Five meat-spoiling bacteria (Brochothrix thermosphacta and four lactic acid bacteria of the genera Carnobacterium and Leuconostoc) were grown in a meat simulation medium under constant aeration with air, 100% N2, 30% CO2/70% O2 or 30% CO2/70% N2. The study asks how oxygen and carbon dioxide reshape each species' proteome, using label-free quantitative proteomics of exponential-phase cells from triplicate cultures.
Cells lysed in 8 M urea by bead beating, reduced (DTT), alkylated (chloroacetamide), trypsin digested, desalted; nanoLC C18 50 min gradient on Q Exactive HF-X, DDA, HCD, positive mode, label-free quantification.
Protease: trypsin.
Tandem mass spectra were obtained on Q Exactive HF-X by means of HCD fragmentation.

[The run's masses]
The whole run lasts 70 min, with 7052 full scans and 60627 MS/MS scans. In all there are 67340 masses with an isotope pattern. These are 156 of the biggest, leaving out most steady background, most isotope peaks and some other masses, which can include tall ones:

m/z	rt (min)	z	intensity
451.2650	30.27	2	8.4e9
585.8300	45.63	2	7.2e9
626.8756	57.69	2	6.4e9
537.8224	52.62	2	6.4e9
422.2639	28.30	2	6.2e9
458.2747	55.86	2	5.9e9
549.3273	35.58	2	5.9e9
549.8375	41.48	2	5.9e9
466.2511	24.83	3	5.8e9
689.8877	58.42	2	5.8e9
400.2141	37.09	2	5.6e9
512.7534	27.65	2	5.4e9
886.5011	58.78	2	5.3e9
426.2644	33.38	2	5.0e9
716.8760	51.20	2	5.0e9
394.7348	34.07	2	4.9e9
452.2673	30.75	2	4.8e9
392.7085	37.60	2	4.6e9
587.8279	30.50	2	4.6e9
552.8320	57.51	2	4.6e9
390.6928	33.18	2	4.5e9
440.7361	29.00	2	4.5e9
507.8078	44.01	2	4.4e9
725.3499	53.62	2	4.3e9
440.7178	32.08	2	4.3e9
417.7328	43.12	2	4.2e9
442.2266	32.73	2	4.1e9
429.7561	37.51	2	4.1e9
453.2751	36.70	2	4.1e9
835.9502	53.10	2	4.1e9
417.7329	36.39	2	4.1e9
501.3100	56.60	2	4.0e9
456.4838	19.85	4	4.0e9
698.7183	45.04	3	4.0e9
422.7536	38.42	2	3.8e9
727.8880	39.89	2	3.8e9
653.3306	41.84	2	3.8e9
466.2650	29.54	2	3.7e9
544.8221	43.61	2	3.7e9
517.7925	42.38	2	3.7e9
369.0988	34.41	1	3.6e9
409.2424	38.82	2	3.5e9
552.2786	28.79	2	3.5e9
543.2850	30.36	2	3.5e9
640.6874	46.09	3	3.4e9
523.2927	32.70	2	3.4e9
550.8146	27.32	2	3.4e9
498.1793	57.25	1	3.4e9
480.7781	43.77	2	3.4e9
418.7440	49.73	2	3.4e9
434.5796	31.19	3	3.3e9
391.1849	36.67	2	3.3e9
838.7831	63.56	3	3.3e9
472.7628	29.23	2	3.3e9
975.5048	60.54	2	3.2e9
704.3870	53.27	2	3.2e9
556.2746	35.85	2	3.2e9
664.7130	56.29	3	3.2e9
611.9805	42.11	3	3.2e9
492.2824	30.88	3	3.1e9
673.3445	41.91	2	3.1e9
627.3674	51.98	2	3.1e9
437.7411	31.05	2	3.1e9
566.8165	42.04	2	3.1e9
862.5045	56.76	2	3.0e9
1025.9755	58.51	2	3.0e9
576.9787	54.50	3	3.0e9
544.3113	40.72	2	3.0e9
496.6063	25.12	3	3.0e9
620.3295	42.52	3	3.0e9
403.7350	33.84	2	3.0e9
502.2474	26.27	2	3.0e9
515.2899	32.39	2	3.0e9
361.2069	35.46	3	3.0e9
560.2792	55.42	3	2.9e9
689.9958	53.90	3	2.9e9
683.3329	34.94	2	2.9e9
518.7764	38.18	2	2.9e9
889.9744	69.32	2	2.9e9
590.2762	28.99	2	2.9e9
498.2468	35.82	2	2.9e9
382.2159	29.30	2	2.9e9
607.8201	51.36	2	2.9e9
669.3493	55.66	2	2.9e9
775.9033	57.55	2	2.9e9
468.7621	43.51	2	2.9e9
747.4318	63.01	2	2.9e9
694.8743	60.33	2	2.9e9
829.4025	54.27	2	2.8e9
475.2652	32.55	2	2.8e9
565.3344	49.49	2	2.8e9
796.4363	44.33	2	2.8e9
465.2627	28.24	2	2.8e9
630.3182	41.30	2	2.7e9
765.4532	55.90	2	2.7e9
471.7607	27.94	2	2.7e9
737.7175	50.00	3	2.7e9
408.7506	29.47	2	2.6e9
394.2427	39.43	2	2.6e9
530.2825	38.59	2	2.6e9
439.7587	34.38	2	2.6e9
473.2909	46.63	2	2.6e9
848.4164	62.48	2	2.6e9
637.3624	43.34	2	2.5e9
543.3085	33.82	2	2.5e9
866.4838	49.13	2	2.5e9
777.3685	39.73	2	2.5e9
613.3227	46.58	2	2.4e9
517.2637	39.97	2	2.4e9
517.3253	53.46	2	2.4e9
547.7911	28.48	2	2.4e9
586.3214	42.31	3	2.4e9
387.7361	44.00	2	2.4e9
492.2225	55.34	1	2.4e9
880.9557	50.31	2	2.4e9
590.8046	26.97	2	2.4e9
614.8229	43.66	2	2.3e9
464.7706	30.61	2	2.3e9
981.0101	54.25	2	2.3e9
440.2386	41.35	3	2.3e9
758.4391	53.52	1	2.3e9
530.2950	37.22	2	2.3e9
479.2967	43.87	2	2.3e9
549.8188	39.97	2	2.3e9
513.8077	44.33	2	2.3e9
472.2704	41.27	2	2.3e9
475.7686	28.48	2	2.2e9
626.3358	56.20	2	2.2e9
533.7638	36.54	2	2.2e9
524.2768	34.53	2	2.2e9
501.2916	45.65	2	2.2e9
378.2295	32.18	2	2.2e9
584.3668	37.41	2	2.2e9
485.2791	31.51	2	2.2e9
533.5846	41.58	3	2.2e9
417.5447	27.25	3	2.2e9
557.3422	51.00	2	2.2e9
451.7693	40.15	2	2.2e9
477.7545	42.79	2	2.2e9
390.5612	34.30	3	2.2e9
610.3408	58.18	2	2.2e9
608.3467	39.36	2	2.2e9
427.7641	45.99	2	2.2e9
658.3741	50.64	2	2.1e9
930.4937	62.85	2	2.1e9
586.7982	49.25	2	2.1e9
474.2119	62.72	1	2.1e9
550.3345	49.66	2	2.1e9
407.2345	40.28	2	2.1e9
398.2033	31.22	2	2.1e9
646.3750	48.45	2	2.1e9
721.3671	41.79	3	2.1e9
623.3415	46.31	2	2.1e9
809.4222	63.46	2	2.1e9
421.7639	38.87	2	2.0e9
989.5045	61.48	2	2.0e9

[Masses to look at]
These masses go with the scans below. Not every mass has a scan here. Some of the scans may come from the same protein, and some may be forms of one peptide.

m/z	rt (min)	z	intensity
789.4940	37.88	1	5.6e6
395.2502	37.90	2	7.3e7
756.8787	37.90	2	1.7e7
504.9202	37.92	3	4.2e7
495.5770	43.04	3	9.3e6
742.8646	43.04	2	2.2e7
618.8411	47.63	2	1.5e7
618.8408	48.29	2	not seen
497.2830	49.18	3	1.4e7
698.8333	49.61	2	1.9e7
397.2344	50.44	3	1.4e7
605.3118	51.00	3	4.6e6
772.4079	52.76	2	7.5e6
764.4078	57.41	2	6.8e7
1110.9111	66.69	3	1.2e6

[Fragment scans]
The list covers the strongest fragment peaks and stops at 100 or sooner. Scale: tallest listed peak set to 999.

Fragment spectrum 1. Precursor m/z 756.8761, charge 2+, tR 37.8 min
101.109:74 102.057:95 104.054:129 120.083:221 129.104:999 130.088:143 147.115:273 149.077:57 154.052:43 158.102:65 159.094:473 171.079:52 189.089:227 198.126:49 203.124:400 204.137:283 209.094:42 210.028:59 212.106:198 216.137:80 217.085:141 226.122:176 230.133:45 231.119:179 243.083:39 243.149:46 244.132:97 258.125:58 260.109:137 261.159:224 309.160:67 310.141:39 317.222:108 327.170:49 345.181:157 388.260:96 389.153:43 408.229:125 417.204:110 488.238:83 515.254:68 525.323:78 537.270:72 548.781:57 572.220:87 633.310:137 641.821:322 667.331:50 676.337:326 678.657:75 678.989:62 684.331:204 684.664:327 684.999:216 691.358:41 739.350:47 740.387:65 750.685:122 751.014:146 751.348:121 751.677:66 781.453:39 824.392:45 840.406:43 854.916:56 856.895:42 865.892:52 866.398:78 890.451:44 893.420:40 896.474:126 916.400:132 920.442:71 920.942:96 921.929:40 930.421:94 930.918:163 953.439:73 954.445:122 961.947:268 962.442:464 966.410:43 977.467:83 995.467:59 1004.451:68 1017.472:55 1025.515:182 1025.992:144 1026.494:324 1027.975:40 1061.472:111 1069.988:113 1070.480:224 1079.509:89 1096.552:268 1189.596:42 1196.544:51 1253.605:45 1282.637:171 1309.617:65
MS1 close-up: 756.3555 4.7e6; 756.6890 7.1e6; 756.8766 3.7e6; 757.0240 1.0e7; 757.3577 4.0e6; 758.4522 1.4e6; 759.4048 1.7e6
Assigned peaks: 129.104 [y1-H2O], 159.094 [imm W], 203.124 [a2], 641.821 [y11^2], 204.137 [y2], 147.115 [y1], 1096.552 [y10], 1025.515 [y9], 231.119 [b2], 1282.637 [y11], 130.088 [y1-NH3], 633.310 [y11-NH3^2], 104.054 [imm M], 896.474 [y8], 417.204 [b3], 317.222 [y3], 388.260 [y4], 102.057 [imm E], 488.238 [b4], 525.323 [y5], 101.109 [imm K], 1309.617 [b11], 548.781 [y10^2], 691.358 [y12^2]
Putative IDs:
1. MVWAEDQQHAIGK (confident)
Protein: Dihydrofolate reductase (KII88_07725, A0AB35G159)
Looks chimeric with: KSEPNMNDERELSAEEFNK (3+, m/z 756.36): 216.137 [b2], 261.159 [y2], 345.181 [b3], 408.229 [y3], 537.270 [y4], 824.392 [y7], 916.400 [b8]

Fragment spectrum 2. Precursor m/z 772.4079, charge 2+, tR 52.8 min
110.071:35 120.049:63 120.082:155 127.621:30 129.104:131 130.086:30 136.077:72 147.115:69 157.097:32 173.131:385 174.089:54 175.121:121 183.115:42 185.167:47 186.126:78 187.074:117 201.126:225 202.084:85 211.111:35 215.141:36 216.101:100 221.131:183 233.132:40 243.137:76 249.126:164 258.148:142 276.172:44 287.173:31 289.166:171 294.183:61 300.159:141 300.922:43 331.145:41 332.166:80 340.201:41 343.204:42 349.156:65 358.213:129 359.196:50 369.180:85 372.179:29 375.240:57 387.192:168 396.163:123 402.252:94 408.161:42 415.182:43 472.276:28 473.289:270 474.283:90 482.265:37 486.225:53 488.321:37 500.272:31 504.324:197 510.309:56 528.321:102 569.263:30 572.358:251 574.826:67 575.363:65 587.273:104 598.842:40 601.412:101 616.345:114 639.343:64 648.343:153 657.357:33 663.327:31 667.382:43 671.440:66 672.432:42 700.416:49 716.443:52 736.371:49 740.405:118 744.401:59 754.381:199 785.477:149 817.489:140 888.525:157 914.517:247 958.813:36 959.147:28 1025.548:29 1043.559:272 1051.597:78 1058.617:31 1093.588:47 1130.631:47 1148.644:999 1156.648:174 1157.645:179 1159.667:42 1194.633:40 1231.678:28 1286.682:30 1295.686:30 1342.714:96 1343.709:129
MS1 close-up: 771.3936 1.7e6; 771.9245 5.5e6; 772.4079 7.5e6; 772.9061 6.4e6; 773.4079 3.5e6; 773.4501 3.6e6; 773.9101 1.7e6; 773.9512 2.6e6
Assigned peaks: 1148.644 [y10], 221.131 [a2], 249.126 [b2], 888.525 [y8], 120.082 [imm F], 648.343 [y11^2], 817.489 [y7], 358.213 [y3-NH3], 396.163 [b3], 175.121 [y1], 740.405 [precursor-CH4SO^2], 616.345 [y11-CH4SO^2], 601.412 [y5], 332.166 [b3-CH4SO], 1051.597 [y9], 136.077 [imm Y], 574.826 [y10^2], 639.343 [y11-H2O^2], 375.240 [y3], 716.443 [y6], 1130.631 [y10-H2O], 276.172 [y2], 408.161 [int M(ox)PY], 488.321 [y4], 663.327 [b6-CH4SO], 1295.686 [y11], 1231.678 [y11-CH4SO]
Putative IDs:
1. TFM(ox)PYATDLIVTR (confident)
Protein: Dihydrofolate reductase (KII88_07725, A0AB35G159)
Looks chimeric with: SLGELEENVVAINR (2+, m/z 771.92): 201.126 [b2], 258.148 [b3], 289.166 [y2], 387.192 [b4], 402.252 [y3], 473.289 [y4], 572.358 [y5], 785.477 [y7], 914.517 [y8], 1043.559 [y9], 1156.648 [y10], 1342.714 [y12]

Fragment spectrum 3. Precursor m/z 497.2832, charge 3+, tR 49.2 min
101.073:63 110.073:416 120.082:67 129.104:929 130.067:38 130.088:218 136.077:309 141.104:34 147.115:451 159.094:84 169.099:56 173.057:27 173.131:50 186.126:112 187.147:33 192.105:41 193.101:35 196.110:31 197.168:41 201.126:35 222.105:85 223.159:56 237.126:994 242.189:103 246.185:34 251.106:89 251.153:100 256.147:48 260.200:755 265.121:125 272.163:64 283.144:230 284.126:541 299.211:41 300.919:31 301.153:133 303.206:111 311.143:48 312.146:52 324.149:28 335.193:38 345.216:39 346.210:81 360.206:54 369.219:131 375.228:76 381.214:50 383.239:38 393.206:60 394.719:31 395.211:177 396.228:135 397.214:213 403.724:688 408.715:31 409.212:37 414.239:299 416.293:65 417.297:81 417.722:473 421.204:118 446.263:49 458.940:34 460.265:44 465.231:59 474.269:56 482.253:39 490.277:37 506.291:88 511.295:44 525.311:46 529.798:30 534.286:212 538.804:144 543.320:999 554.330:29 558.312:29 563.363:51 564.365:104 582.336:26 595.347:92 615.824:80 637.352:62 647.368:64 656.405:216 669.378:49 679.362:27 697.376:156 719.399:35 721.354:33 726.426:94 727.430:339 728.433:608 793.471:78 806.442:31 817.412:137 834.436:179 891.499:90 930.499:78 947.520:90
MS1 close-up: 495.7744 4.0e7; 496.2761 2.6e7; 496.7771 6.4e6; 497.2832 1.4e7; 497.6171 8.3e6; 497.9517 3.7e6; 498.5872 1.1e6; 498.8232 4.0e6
Assigned peaks: 543.320 [y5], 129.104 [y1-H2O], 260.200 [y2], 284.126 [b3-NH3], 417.722 [b7^2], 147.115 [y1], 110.073 [imm H], 414.239 [b4], 283.144 [b3-H2O], 130.088 [y1-NH3], 656.405 [y6], 397.214 [b4-NH3], 534.286 [int LPWH], 834.436 [b7], 697.376 [b6], 538.804 [y9^2], 817.412 [b7-NH3], 396.228 [b4-H2O], 301.153 [b3], 421.204 [int PWH], 186.126 [int GK], 242.189 [y2-H2O], 251.153 [int HI], 595.347 [y10^2], 947.520 [b8], 159.094 [imm W], 615.824 [b11^2], 930.499 [b8-NH3], 793.471 [y7], 375.228 [y3], 272.163 [y5^2], 169.099 [int PA], 223.159 [int HI-CO], 474.269 [b8^2], 446.263 [y4], 669.378 [a6], 256.147 [b5^2], 525.311 [y5-H2O], 511.295 [b5], 299.211 [int GKL], 490.277 [y8^2], 409.212 [b7-NH3^2], 141.104 [int PA-CO], 458.940 [y12^3], 806.442 [a7], 408.715 [b7-H2O^2], 529.798 [y9-H2O^2], 558.312 [b10^2], 324.149 [int WH], 679.362 [b6-H2O], 173.057 [b2]
Putative IDs:
1. DGKLPWHIPADLK (confident)
Protein: Dihydrofolate reductase (KII88_07725, A0AB35G159)
Looks chimeric with: TYYFIGVK (2+, m/z 495.77): 246.185 [y2], 265.121 [b2], 303.206 [y3], 416.293 [y4], 563.363 [y5], 726.426 [y6]

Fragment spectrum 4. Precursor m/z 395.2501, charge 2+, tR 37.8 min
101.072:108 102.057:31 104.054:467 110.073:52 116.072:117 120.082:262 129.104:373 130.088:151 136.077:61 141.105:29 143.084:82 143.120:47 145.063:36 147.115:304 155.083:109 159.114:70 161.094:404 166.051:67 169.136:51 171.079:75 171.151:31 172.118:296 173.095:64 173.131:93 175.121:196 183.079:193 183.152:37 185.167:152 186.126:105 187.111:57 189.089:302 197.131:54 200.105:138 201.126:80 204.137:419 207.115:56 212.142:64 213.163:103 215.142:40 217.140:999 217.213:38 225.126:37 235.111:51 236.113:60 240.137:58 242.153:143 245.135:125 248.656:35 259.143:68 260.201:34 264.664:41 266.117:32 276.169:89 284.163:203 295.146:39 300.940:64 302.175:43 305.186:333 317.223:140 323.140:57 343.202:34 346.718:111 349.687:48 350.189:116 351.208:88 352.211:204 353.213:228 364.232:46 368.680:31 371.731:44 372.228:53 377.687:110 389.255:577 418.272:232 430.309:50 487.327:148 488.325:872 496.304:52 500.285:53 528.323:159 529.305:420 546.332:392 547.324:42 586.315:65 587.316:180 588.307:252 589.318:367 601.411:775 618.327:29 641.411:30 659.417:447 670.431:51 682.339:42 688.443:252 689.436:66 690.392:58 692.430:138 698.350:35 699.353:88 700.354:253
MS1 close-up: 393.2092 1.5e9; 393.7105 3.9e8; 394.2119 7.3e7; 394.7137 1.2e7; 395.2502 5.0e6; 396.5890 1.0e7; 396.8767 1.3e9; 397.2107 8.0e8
Assigned peaks: 488.325 [y4], 601.411 [y5], 389.255 [y3], 161.094 [a2], 189.089 [b2], 688.443 [y6], 284.163 [b3-H2O], 175.121 [y1], 276.169 [y2], 171.079 [b2-H2O], 259.143 [y2-NH3], 372.228 [y3-NH3], 670.431 [y6-H2O], 302.175 [b3]
Putative IDs:
1. TSLVLTR (confident)
Protein: Dihydrofolate reductase (KII88_07725, A0AB35G159)
Looks chimeric with: MLQLTGK (2+, m/z 395.73): 147.115 [y1], 204.137 [y2], 245.135 [b2], 305.186 [y3], 418.272 [y4], 546.332 [y5], 659.417 [y6]

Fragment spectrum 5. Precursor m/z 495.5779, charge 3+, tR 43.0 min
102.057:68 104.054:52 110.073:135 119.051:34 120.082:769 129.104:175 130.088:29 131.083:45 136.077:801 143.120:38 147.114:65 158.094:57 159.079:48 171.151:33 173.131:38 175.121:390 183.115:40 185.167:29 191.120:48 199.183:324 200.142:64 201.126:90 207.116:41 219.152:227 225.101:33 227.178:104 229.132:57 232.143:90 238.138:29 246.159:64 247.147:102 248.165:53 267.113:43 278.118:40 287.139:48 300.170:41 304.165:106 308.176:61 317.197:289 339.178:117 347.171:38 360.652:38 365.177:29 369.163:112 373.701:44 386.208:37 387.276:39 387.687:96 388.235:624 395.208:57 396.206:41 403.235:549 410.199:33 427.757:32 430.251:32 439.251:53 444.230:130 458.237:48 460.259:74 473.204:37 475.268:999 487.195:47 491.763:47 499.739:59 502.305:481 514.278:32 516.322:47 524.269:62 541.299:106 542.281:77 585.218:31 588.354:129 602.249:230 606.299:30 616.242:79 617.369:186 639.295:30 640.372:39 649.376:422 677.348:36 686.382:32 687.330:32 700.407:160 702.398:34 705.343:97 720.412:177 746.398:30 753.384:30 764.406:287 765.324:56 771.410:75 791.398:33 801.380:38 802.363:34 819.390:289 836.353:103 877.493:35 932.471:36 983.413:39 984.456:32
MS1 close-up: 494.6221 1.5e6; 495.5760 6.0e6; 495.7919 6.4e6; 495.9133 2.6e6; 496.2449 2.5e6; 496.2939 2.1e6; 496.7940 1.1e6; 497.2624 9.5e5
Assigned peaks: 136.077 [imm Y], 120.082 [imm F], 403.235 [y3], 502.305 [y4], 649.376 [y5], 175.121 [y1], 602.249 [b5], 720.412 [y6], 304.165 [y2], 836.353 [b7], 102.057 [imm E], 158.094 [y1-NH3], 287.139 [y2-NH3], 473.204 [b4], 386.208 [y3-NH3], 702.398 [y6-H2O], 585.218 [b5-NH3]
Putative IDs:
1. DDKNEYAFVVER (confident)
Protein: Dihydrofolate reductase (KII88_07725, A0AB35G159)
Looks chimeric with: LLM(ox)TELVR (2+, m/z 495.79): 227.178 [b2], 387.276 [y3], 475.268 [b4], 516.322 [y4], 617.369 [y5], 764.406 [y6], 877.493 [y7]

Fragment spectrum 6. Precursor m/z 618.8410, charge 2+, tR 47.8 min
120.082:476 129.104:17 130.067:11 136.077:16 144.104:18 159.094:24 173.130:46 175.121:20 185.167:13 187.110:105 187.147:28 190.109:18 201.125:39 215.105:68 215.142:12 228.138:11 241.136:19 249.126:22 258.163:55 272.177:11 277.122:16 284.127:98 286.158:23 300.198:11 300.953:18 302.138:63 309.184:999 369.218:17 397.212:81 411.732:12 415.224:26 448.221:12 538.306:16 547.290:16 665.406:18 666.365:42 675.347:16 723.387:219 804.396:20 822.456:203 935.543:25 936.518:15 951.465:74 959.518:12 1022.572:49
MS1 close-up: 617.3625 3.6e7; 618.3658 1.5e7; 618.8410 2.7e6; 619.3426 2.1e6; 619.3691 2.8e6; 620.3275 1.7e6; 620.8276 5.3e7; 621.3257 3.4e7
Assigned peaks: 723.387 [y7], 822.456 [y8], 187.110 [a2], 284.127 [b3-H2O], 397.212 [b4-H2O], 215.105 [b2], 302.138 [b3], 1022.572 [y10], 666.365 [y6], 415.224 [b4], 935.543 [y9], 175.121 [y1], 136.077 [imm Y], 538.306 [y4], 411.732 [y8^2], 300.198 [int VSI]
Putative IDs:
1. DVSIVGGASIYR (confident)
Protein: Dihydrofolate reductase (KII88_07725, A0AB35G159)
Looks chimeric with: WVFEQVESGR (2+, m/z 618.81): 286.158 [b2], 448.221 [y4], 547.290 [y5], 675.347 [y6], 804.396 [y7], 951.465 [y8]

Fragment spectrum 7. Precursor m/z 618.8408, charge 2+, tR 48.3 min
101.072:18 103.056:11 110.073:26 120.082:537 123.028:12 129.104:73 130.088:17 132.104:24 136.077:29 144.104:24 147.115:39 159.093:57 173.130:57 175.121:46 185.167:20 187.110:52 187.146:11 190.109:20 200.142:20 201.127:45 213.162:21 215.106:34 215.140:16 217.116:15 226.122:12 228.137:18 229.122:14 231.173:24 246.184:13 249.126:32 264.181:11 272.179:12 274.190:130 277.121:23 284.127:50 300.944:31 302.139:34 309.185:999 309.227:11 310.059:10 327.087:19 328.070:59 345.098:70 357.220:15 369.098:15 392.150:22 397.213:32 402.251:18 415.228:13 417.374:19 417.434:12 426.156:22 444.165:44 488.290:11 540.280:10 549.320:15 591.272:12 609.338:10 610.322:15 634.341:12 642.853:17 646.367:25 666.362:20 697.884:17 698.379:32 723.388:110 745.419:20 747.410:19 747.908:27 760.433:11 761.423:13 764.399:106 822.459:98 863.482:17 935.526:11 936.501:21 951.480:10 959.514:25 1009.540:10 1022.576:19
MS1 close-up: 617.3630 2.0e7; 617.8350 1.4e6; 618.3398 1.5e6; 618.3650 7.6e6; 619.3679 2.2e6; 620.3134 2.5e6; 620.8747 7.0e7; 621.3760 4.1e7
The same precursor as scan 6. Shared peaks include scan 6's b3, b4, y1, y6, y7, y8, y9 and y10.
Assigned peaks: 723.388 [y7], 822.459 [y8], 187.110 [a2], 284.127 [b3-H2O], 175.121 [y1], 302.139 [b3], 215.106 [b2], 397.213 [b4-H2O], 136.077 [imm Y], 666.362 [y6], 1022.576 [y10], 610.322 [precursor-NH3^2], 415.228 [b4], 935.526 [y9], 609.338 [y5]
Putative IDs:
1. DVSIVGGASIYR (confident)
Protein: Dihydrofolate reductase (KII88_07725, A0AB35G159)

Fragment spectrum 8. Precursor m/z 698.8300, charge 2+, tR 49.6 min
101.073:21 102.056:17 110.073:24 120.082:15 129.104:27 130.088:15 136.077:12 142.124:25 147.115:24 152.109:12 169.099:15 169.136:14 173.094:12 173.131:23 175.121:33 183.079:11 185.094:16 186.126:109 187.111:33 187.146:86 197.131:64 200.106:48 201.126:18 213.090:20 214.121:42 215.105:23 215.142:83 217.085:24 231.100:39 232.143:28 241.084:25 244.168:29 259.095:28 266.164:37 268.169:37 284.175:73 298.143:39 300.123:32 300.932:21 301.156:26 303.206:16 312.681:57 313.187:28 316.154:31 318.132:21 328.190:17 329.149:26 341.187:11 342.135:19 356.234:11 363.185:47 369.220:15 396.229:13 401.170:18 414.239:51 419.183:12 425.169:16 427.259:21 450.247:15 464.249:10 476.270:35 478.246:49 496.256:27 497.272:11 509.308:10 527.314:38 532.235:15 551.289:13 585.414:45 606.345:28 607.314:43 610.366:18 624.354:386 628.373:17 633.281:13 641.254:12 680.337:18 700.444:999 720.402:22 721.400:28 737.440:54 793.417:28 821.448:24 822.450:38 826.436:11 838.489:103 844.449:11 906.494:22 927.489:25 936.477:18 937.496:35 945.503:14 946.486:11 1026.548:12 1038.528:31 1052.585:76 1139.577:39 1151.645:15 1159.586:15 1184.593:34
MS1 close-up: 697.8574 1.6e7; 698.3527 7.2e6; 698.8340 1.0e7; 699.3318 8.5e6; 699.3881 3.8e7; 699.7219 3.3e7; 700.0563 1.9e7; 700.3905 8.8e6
Assigned peaks: 363.185 [y3], 607.314 [y5], 231.100 [a2], 476.270 [y4], 175.121 [y1], 232.143 [y2], 259.095 [b2], 241.084 [b2-H2O], 821.448 [y7], 720.402 [y6], 342.135 [b3-H2O], 936.477 [y8], 102.056 [a1]
Putative IDs:
1. EETTDTLMIMGR (probable)
Protein: Dihydrofolate reductase (KII88_07725, A0AB35G159)
Looks chimeric with: NVDYLIEYGSPK (2+, m/z 699.36): 147.115 [y1], 214.121 [b2], 244.168 [y2], 329.149 [b3], 551.289 [y5], 680.337 [y6], 793.417 [y7], 1184.593 [y10]

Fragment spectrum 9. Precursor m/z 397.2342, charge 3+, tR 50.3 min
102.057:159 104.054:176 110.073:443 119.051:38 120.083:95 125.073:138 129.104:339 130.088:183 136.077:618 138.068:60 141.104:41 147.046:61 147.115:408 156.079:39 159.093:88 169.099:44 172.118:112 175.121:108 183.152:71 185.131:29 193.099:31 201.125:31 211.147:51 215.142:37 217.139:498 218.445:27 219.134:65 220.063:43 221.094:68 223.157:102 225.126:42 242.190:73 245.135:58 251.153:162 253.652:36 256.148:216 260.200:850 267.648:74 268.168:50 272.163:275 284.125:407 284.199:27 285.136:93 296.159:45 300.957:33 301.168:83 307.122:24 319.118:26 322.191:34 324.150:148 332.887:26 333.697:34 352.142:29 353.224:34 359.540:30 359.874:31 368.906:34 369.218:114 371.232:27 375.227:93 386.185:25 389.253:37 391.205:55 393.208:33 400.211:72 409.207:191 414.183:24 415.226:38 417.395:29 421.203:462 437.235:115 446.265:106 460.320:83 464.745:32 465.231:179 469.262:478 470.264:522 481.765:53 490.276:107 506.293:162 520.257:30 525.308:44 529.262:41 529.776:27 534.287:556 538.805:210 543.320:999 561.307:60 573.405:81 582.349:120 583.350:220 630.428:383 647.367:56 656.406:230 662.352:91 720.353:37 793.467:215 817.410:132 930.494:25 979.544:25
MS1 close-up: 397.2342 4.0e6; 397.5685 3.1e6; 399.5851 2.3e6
Compared with scan 3, this peptide measures about 300.15 Da lighter. Shared peaks include that scan's y3, y4, y5, y5^2, y6, y7, y8^2 and y9^2. Moved by the same mass, divided by the ion's charge: scan 3's b5 to 211.147 (b2 here), b7 to 534.287 (b4 here), b7^2 to 267.648 (b4^2 here), b8 to 647.367 (b5 here).
Assigned peaks: 543.320 [y5], 260.200 [y2], 534.287 [b4], 421.203 [int PWH], 110.073 [imm H], 147.115 [y1], 129.104 [y1-H2O], 272.163 [y5^2], 656.406 [y6], 793.467 [y7], 538.805 [y9^2], 130.088 [y1-NH3], 506.293 [a4], 437.235 [int WHI], 490.276 [y8^2], 446.265 [y4], 375.227 [y3], 159.093 [imm W], 267.648 [b4^2], 242.190 [y2-H2O], 183.152 [a2], 647.367 [b5], 481.765 [y8-NH3^2], 211.147 [b2], 525.308 [y5-H2O], 359.874 [y9^3 isotope], 359.540 [y9^3], 930.494 [b8], 979.544 [y8]
Putative IDs:
1. LPWHIPADLK (confident)
Protein: Dihydrofolate reductase (KII88_07725, A0AB35G159)

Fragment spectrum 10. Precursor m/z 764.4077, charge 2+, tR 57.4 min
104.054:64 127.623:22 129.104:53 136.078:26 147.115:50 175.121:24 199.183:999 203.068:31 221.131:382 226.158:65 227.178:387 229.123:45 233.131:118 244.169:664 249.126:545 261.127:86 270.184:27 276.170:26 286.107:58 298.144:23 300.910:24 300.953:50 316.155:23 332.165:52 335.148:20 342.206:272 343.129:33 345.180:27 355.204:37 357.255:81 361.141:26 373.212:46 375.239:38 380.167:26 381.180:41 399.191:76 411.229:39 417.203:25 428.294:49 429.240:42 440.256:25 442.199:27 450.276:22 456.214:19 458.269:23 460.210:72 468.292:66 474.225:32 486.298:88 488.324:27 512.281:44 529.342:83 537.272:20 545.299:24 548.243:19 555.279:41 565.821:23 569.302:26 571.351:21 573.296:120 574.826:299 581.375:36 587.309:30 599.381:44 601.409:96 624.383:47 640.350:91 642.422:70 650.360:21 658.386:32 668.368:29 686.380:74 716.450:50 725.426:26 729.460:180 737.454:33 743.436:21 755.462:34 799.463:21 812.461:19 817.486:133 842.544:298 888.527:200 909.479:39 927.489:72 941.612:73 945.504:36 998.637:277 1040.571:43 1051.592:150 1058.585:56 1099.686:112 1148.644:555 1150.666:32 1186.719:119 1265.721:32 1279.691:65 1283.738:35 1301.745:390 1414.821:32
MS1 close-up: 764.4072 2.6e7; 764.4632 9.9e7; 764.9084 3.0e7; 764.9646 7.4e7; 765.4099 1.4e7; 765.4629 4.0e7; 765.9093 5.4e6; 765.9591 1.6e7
Against scan 2, the neutral mass is about 16.00 Da lighter. The peaks in common include that scan's y3, y4, y5, y7, y8, y9, y10 and y10^2. Shifted by that mass, divided by the ion's charge: that scan's b3 to 380.167, y11 to 1279.691, y11^2 to 640.350.
Assigned peaks: 1148.644 [y10], 249.126 [b2], 221.131 [a2], 574.826 [y10^2], 888.527 [y8], 1051.592 [y9], 817.486 [y7], 601.409 [y5], 640.350 [y11^2], 1279.691 [y11], 104.054 [imm M], 332.165 [int PYA], 375.239 [y3], 488.324 [y4], 276.170 [y2], 136.078 [imm Y], 380.167 [b3], 175.121 [y1], 565.821 [y10-H2O^2], 548.243 [int PYATD]
Putative IDs:
1. TFMPYATDLIVTR (confident)
Protein: Dihydrofolate reductase (KII88_07725, A0AB35G159)
Looks chimeric with: IIDSTGVLSLTAIPK (2+, m/z 764.47): 147.115 [y1], 227.178 [b2], 244.169 [y2], 342.206 [b3], 357.255 [y3], 428.294 [y4], 429.240 [b4], 529.342 [y5], 587.309 [b6], 642.422 [y6], 686.380 [b7], 729.460 [y7], 799.463 [b8], 842.544 [y8], 941.612 [y9], 998.637 [y10], 1099.686 [y11], 1186.719 [y12], 1301.745 [y13]

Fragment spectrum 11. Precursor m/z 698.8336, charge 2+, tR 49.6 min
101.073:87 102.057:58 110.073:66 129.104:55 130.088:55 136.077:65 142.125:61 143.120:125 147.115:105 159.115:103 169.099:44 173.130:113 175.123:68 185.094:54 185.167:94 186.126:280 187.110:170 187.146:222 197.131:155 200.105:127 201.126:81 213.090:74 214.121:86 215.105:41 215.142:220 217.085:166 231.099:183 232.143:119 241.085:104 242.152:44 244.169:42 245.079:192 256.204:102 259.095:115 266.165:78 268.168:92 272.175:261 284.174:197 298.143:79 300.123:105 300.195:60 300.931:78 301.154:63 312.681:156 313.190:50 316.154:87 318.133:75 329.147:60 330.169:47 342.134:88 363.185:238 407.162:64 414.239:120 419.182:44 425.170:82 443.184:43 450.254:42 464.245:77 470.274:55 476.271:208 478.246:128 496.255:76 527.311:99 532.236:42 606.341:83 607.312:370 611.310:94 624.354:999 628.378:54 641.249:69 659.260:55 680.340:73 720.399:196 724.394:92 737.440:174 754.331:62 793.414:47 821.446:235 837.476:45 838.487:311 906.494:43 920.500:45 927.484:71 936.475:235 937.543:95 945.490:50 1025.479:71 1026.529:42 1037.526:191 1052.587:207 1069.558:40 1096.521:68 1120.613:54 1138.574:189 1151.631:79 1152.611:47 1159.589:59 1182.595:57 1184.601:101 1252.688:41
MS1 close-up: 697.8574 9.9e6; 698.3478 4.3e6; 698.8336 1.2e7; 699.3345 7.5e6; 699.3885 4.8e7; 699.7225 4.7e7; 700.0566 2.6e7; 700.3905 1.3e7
The same precursor as scan 8 and at about the same time. Shared peaks include scan 8's y1, y2, y3, y4, y5, y6, y7 and y8.
Assigned peaks: 607.312 [y5], 363.185 [y3], 936.475 [y8], 821.446 [y7], 476.271 [y4], 720.399 [y6], 1037.526 [y9], 1138.574 [y10], 231.099 [a2], 232.143 [y2], 259.095 [b2], 300.123 [int TTD-H2O], 241.085 [b2-H2O], 342.134 [b3-H2O], 318.133 [int TTD], 175.123 [y1], 102.057 [a1], 659.260 [b6-H2O], 330.169 [int DTL], 419.182 [int TTDT], 443.184 [b4-H2O]
Putative IDs:
1. EETTDTLMIMGR (confident)
Protein: Dihydrofolate reductase (KII88_07725, A0AB35G159)

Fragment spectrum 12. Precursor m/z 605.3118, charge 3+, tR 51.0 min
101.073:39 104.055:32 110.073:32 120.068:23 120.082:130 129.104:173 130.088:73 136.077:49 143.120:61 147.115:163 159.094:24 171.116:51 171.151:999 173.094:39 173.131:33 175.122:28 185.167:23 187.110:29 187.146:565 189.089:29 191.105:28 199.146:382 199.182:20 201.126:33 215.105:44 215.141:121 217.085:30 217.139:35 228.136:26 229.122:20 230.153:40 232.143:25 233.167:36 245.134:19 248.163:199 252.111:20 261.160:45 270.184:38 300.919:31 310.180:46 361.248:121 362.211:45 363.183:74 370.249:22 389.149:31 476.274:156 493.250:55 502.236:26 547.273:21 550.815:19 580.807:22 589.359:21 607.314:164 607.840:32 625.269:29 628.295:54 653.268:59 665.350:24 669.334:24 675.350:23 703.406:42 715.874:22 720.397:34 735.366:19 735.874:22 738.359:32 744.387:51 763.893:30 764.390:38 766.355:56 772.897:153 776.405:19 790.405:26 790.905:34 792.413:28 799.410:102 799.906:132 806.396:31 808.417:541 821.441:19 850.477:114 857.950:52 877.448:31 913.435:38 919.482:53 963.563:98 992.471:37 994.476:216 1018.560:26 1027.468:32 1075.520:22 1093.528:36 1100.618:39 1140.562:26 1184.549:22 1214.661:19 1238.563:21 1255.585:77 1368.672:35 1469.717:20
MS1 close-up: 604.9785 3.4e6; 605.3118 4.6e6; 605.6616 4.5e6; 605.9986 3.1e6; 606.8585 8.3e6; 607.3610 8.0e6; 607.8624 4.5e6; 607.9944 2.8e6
Assigned peaks: 607.314 [y5], 476.274 [y4], 120.082 [imm F], 363.183 [y3], 261.160 [b2], 992.471 [b8], 1093.528 [b9], 233.167 [a2], 720.397 [y6], 104.055 [imm M], 877.448 [b7], 175.122 [y1], 232.143 [y2], 669.334 [b11^2], 675.350 [b5], 1075.520 [b9-H2O], 547.273 [b9^2], 821.441 [y7], 776.405 [b6]
Putative IDs:
1. LFREETTDTLMIMGR picked at isotope +1 (probable)
Protein: Dihydrofolate reductase (KII88_07725, A0AB35G159)

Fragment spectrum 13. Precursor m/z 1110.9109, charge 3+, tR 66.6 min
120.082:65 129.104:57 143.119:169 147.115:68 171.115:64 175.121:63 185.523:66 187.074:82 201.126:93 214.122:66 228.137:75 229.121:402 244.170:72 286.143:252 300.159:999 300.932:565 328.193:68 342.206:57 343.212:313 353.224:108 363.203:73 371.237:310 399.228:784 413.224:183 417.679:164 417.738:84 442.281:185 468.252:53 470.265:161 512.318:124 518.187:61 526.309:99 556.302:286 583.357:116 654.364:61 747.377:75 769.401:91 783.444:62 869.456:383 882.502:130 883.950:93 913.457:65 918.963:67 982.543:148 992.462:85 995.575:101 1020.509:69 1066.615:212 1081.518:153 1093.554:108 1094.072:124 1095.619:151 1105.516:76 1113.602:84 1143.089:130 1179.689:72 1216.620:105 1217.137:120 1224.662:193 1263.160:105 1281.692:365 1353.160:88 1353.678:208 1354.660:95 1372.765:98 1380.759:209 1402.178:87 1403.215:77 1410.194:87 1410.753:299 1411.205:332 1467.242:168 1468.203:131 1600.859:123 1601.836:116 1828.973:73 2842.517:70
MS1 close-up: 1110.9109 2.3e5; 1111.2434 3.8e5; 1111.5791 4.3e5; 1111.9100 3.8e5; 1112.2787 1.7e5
Assigned peaks: 300.159 [b3], 399.228 [b4], 229.121 [b2], 869.456 [y7], 286.143 [int DAV], 1224.662 [y10], 413.224 [y3], 1095.619 [y9], 982.543 [y8], 1143.089 [y19^2], 512.318 [b5], 1600.859 [y13], 1093.554 [y18^2], 1216.620 [y20^2], 526.309 [y4], 201.126 [a2], 1353.160 [y23^2], 1410.194 [y24^2], 1828.973 [y15], 147.115 [y1], 120.082 [imm F], 654.364 [y5], 129.104 [y1-H2O], 342.206 [int IDL]
Putative IDs:
1. IDAVINGDTFVDEIDLTQFELISQQLHEK (confident)
Protein: Dihydrofolate reductase (KII88_07725, A0AB35G159)

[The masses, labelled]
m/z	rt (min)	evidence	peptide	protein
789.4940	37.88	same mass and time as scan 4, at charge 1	TSLVLTR	Dihydrofolate reductase (A0AB35G159)
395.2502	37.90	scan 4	TSLVLTR	Dihydrofolate reductase (A0AB35G159)
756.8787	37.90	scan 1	MVWAEDQQHAIGK	Dihydrofolate reductase (A0AB35G159)
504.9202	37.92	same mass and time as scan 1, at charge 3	MVWAEDQQHAIGK	Dihydrofolate reductase (A0AB35G159)
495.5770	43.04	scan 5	DDKNEYAFVVER	Dihydrofolate reductase (A0AB35G159)
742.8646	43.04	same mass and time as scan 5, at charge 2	DDKNEYAFVVER	Dihydrofolate reductase (A0AB35G159)
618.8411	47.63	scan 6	DVSIVGGASIYR	Dihydrofolate reductase (A0AB35G159)
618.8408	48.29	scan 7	DVSIVGGASIYR	Dihydrofolate reductase (A0AB35G159)
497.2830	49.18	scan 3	DGKLPWHIPADLK	Dihydrofolate reductase (A0AB35G159)
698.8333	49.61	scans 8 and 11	EETTDTLMIMGR	Dihydrofolate reductase (A0AB35G159)
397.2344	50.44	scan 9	LPWHIPADLK	Dihydrofolate reductase (A0AB35G159)
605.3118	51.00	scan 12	LFREETTDTLMIMGR picked at isotope +1	Dihydrofolate reductase (A0AB35G159)
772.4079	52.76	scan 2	TFM(ox)PYATDLIVTR	Dihydrofolate reductase (A0AB35G159)
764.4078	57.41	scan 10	TFMPYATDLIVTR	Dihydrofolate reductase (A0AB35G159)
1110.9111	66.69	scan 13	IDAVINGDTFVDEIDLTQFELISQQLHEK	Dihydrofolate reductase (A0AB35G159)

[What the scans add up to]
- Scans 1, 2, 3, 4, 5, 6, 7, 8, 9, 10, 11, 12 and 13: 10 peptides of Dihydrofolate reductase (KII88_07725, A0AB35G159). These scans cover residues 6-46, 60-66 and 96-161 of its 166 residues.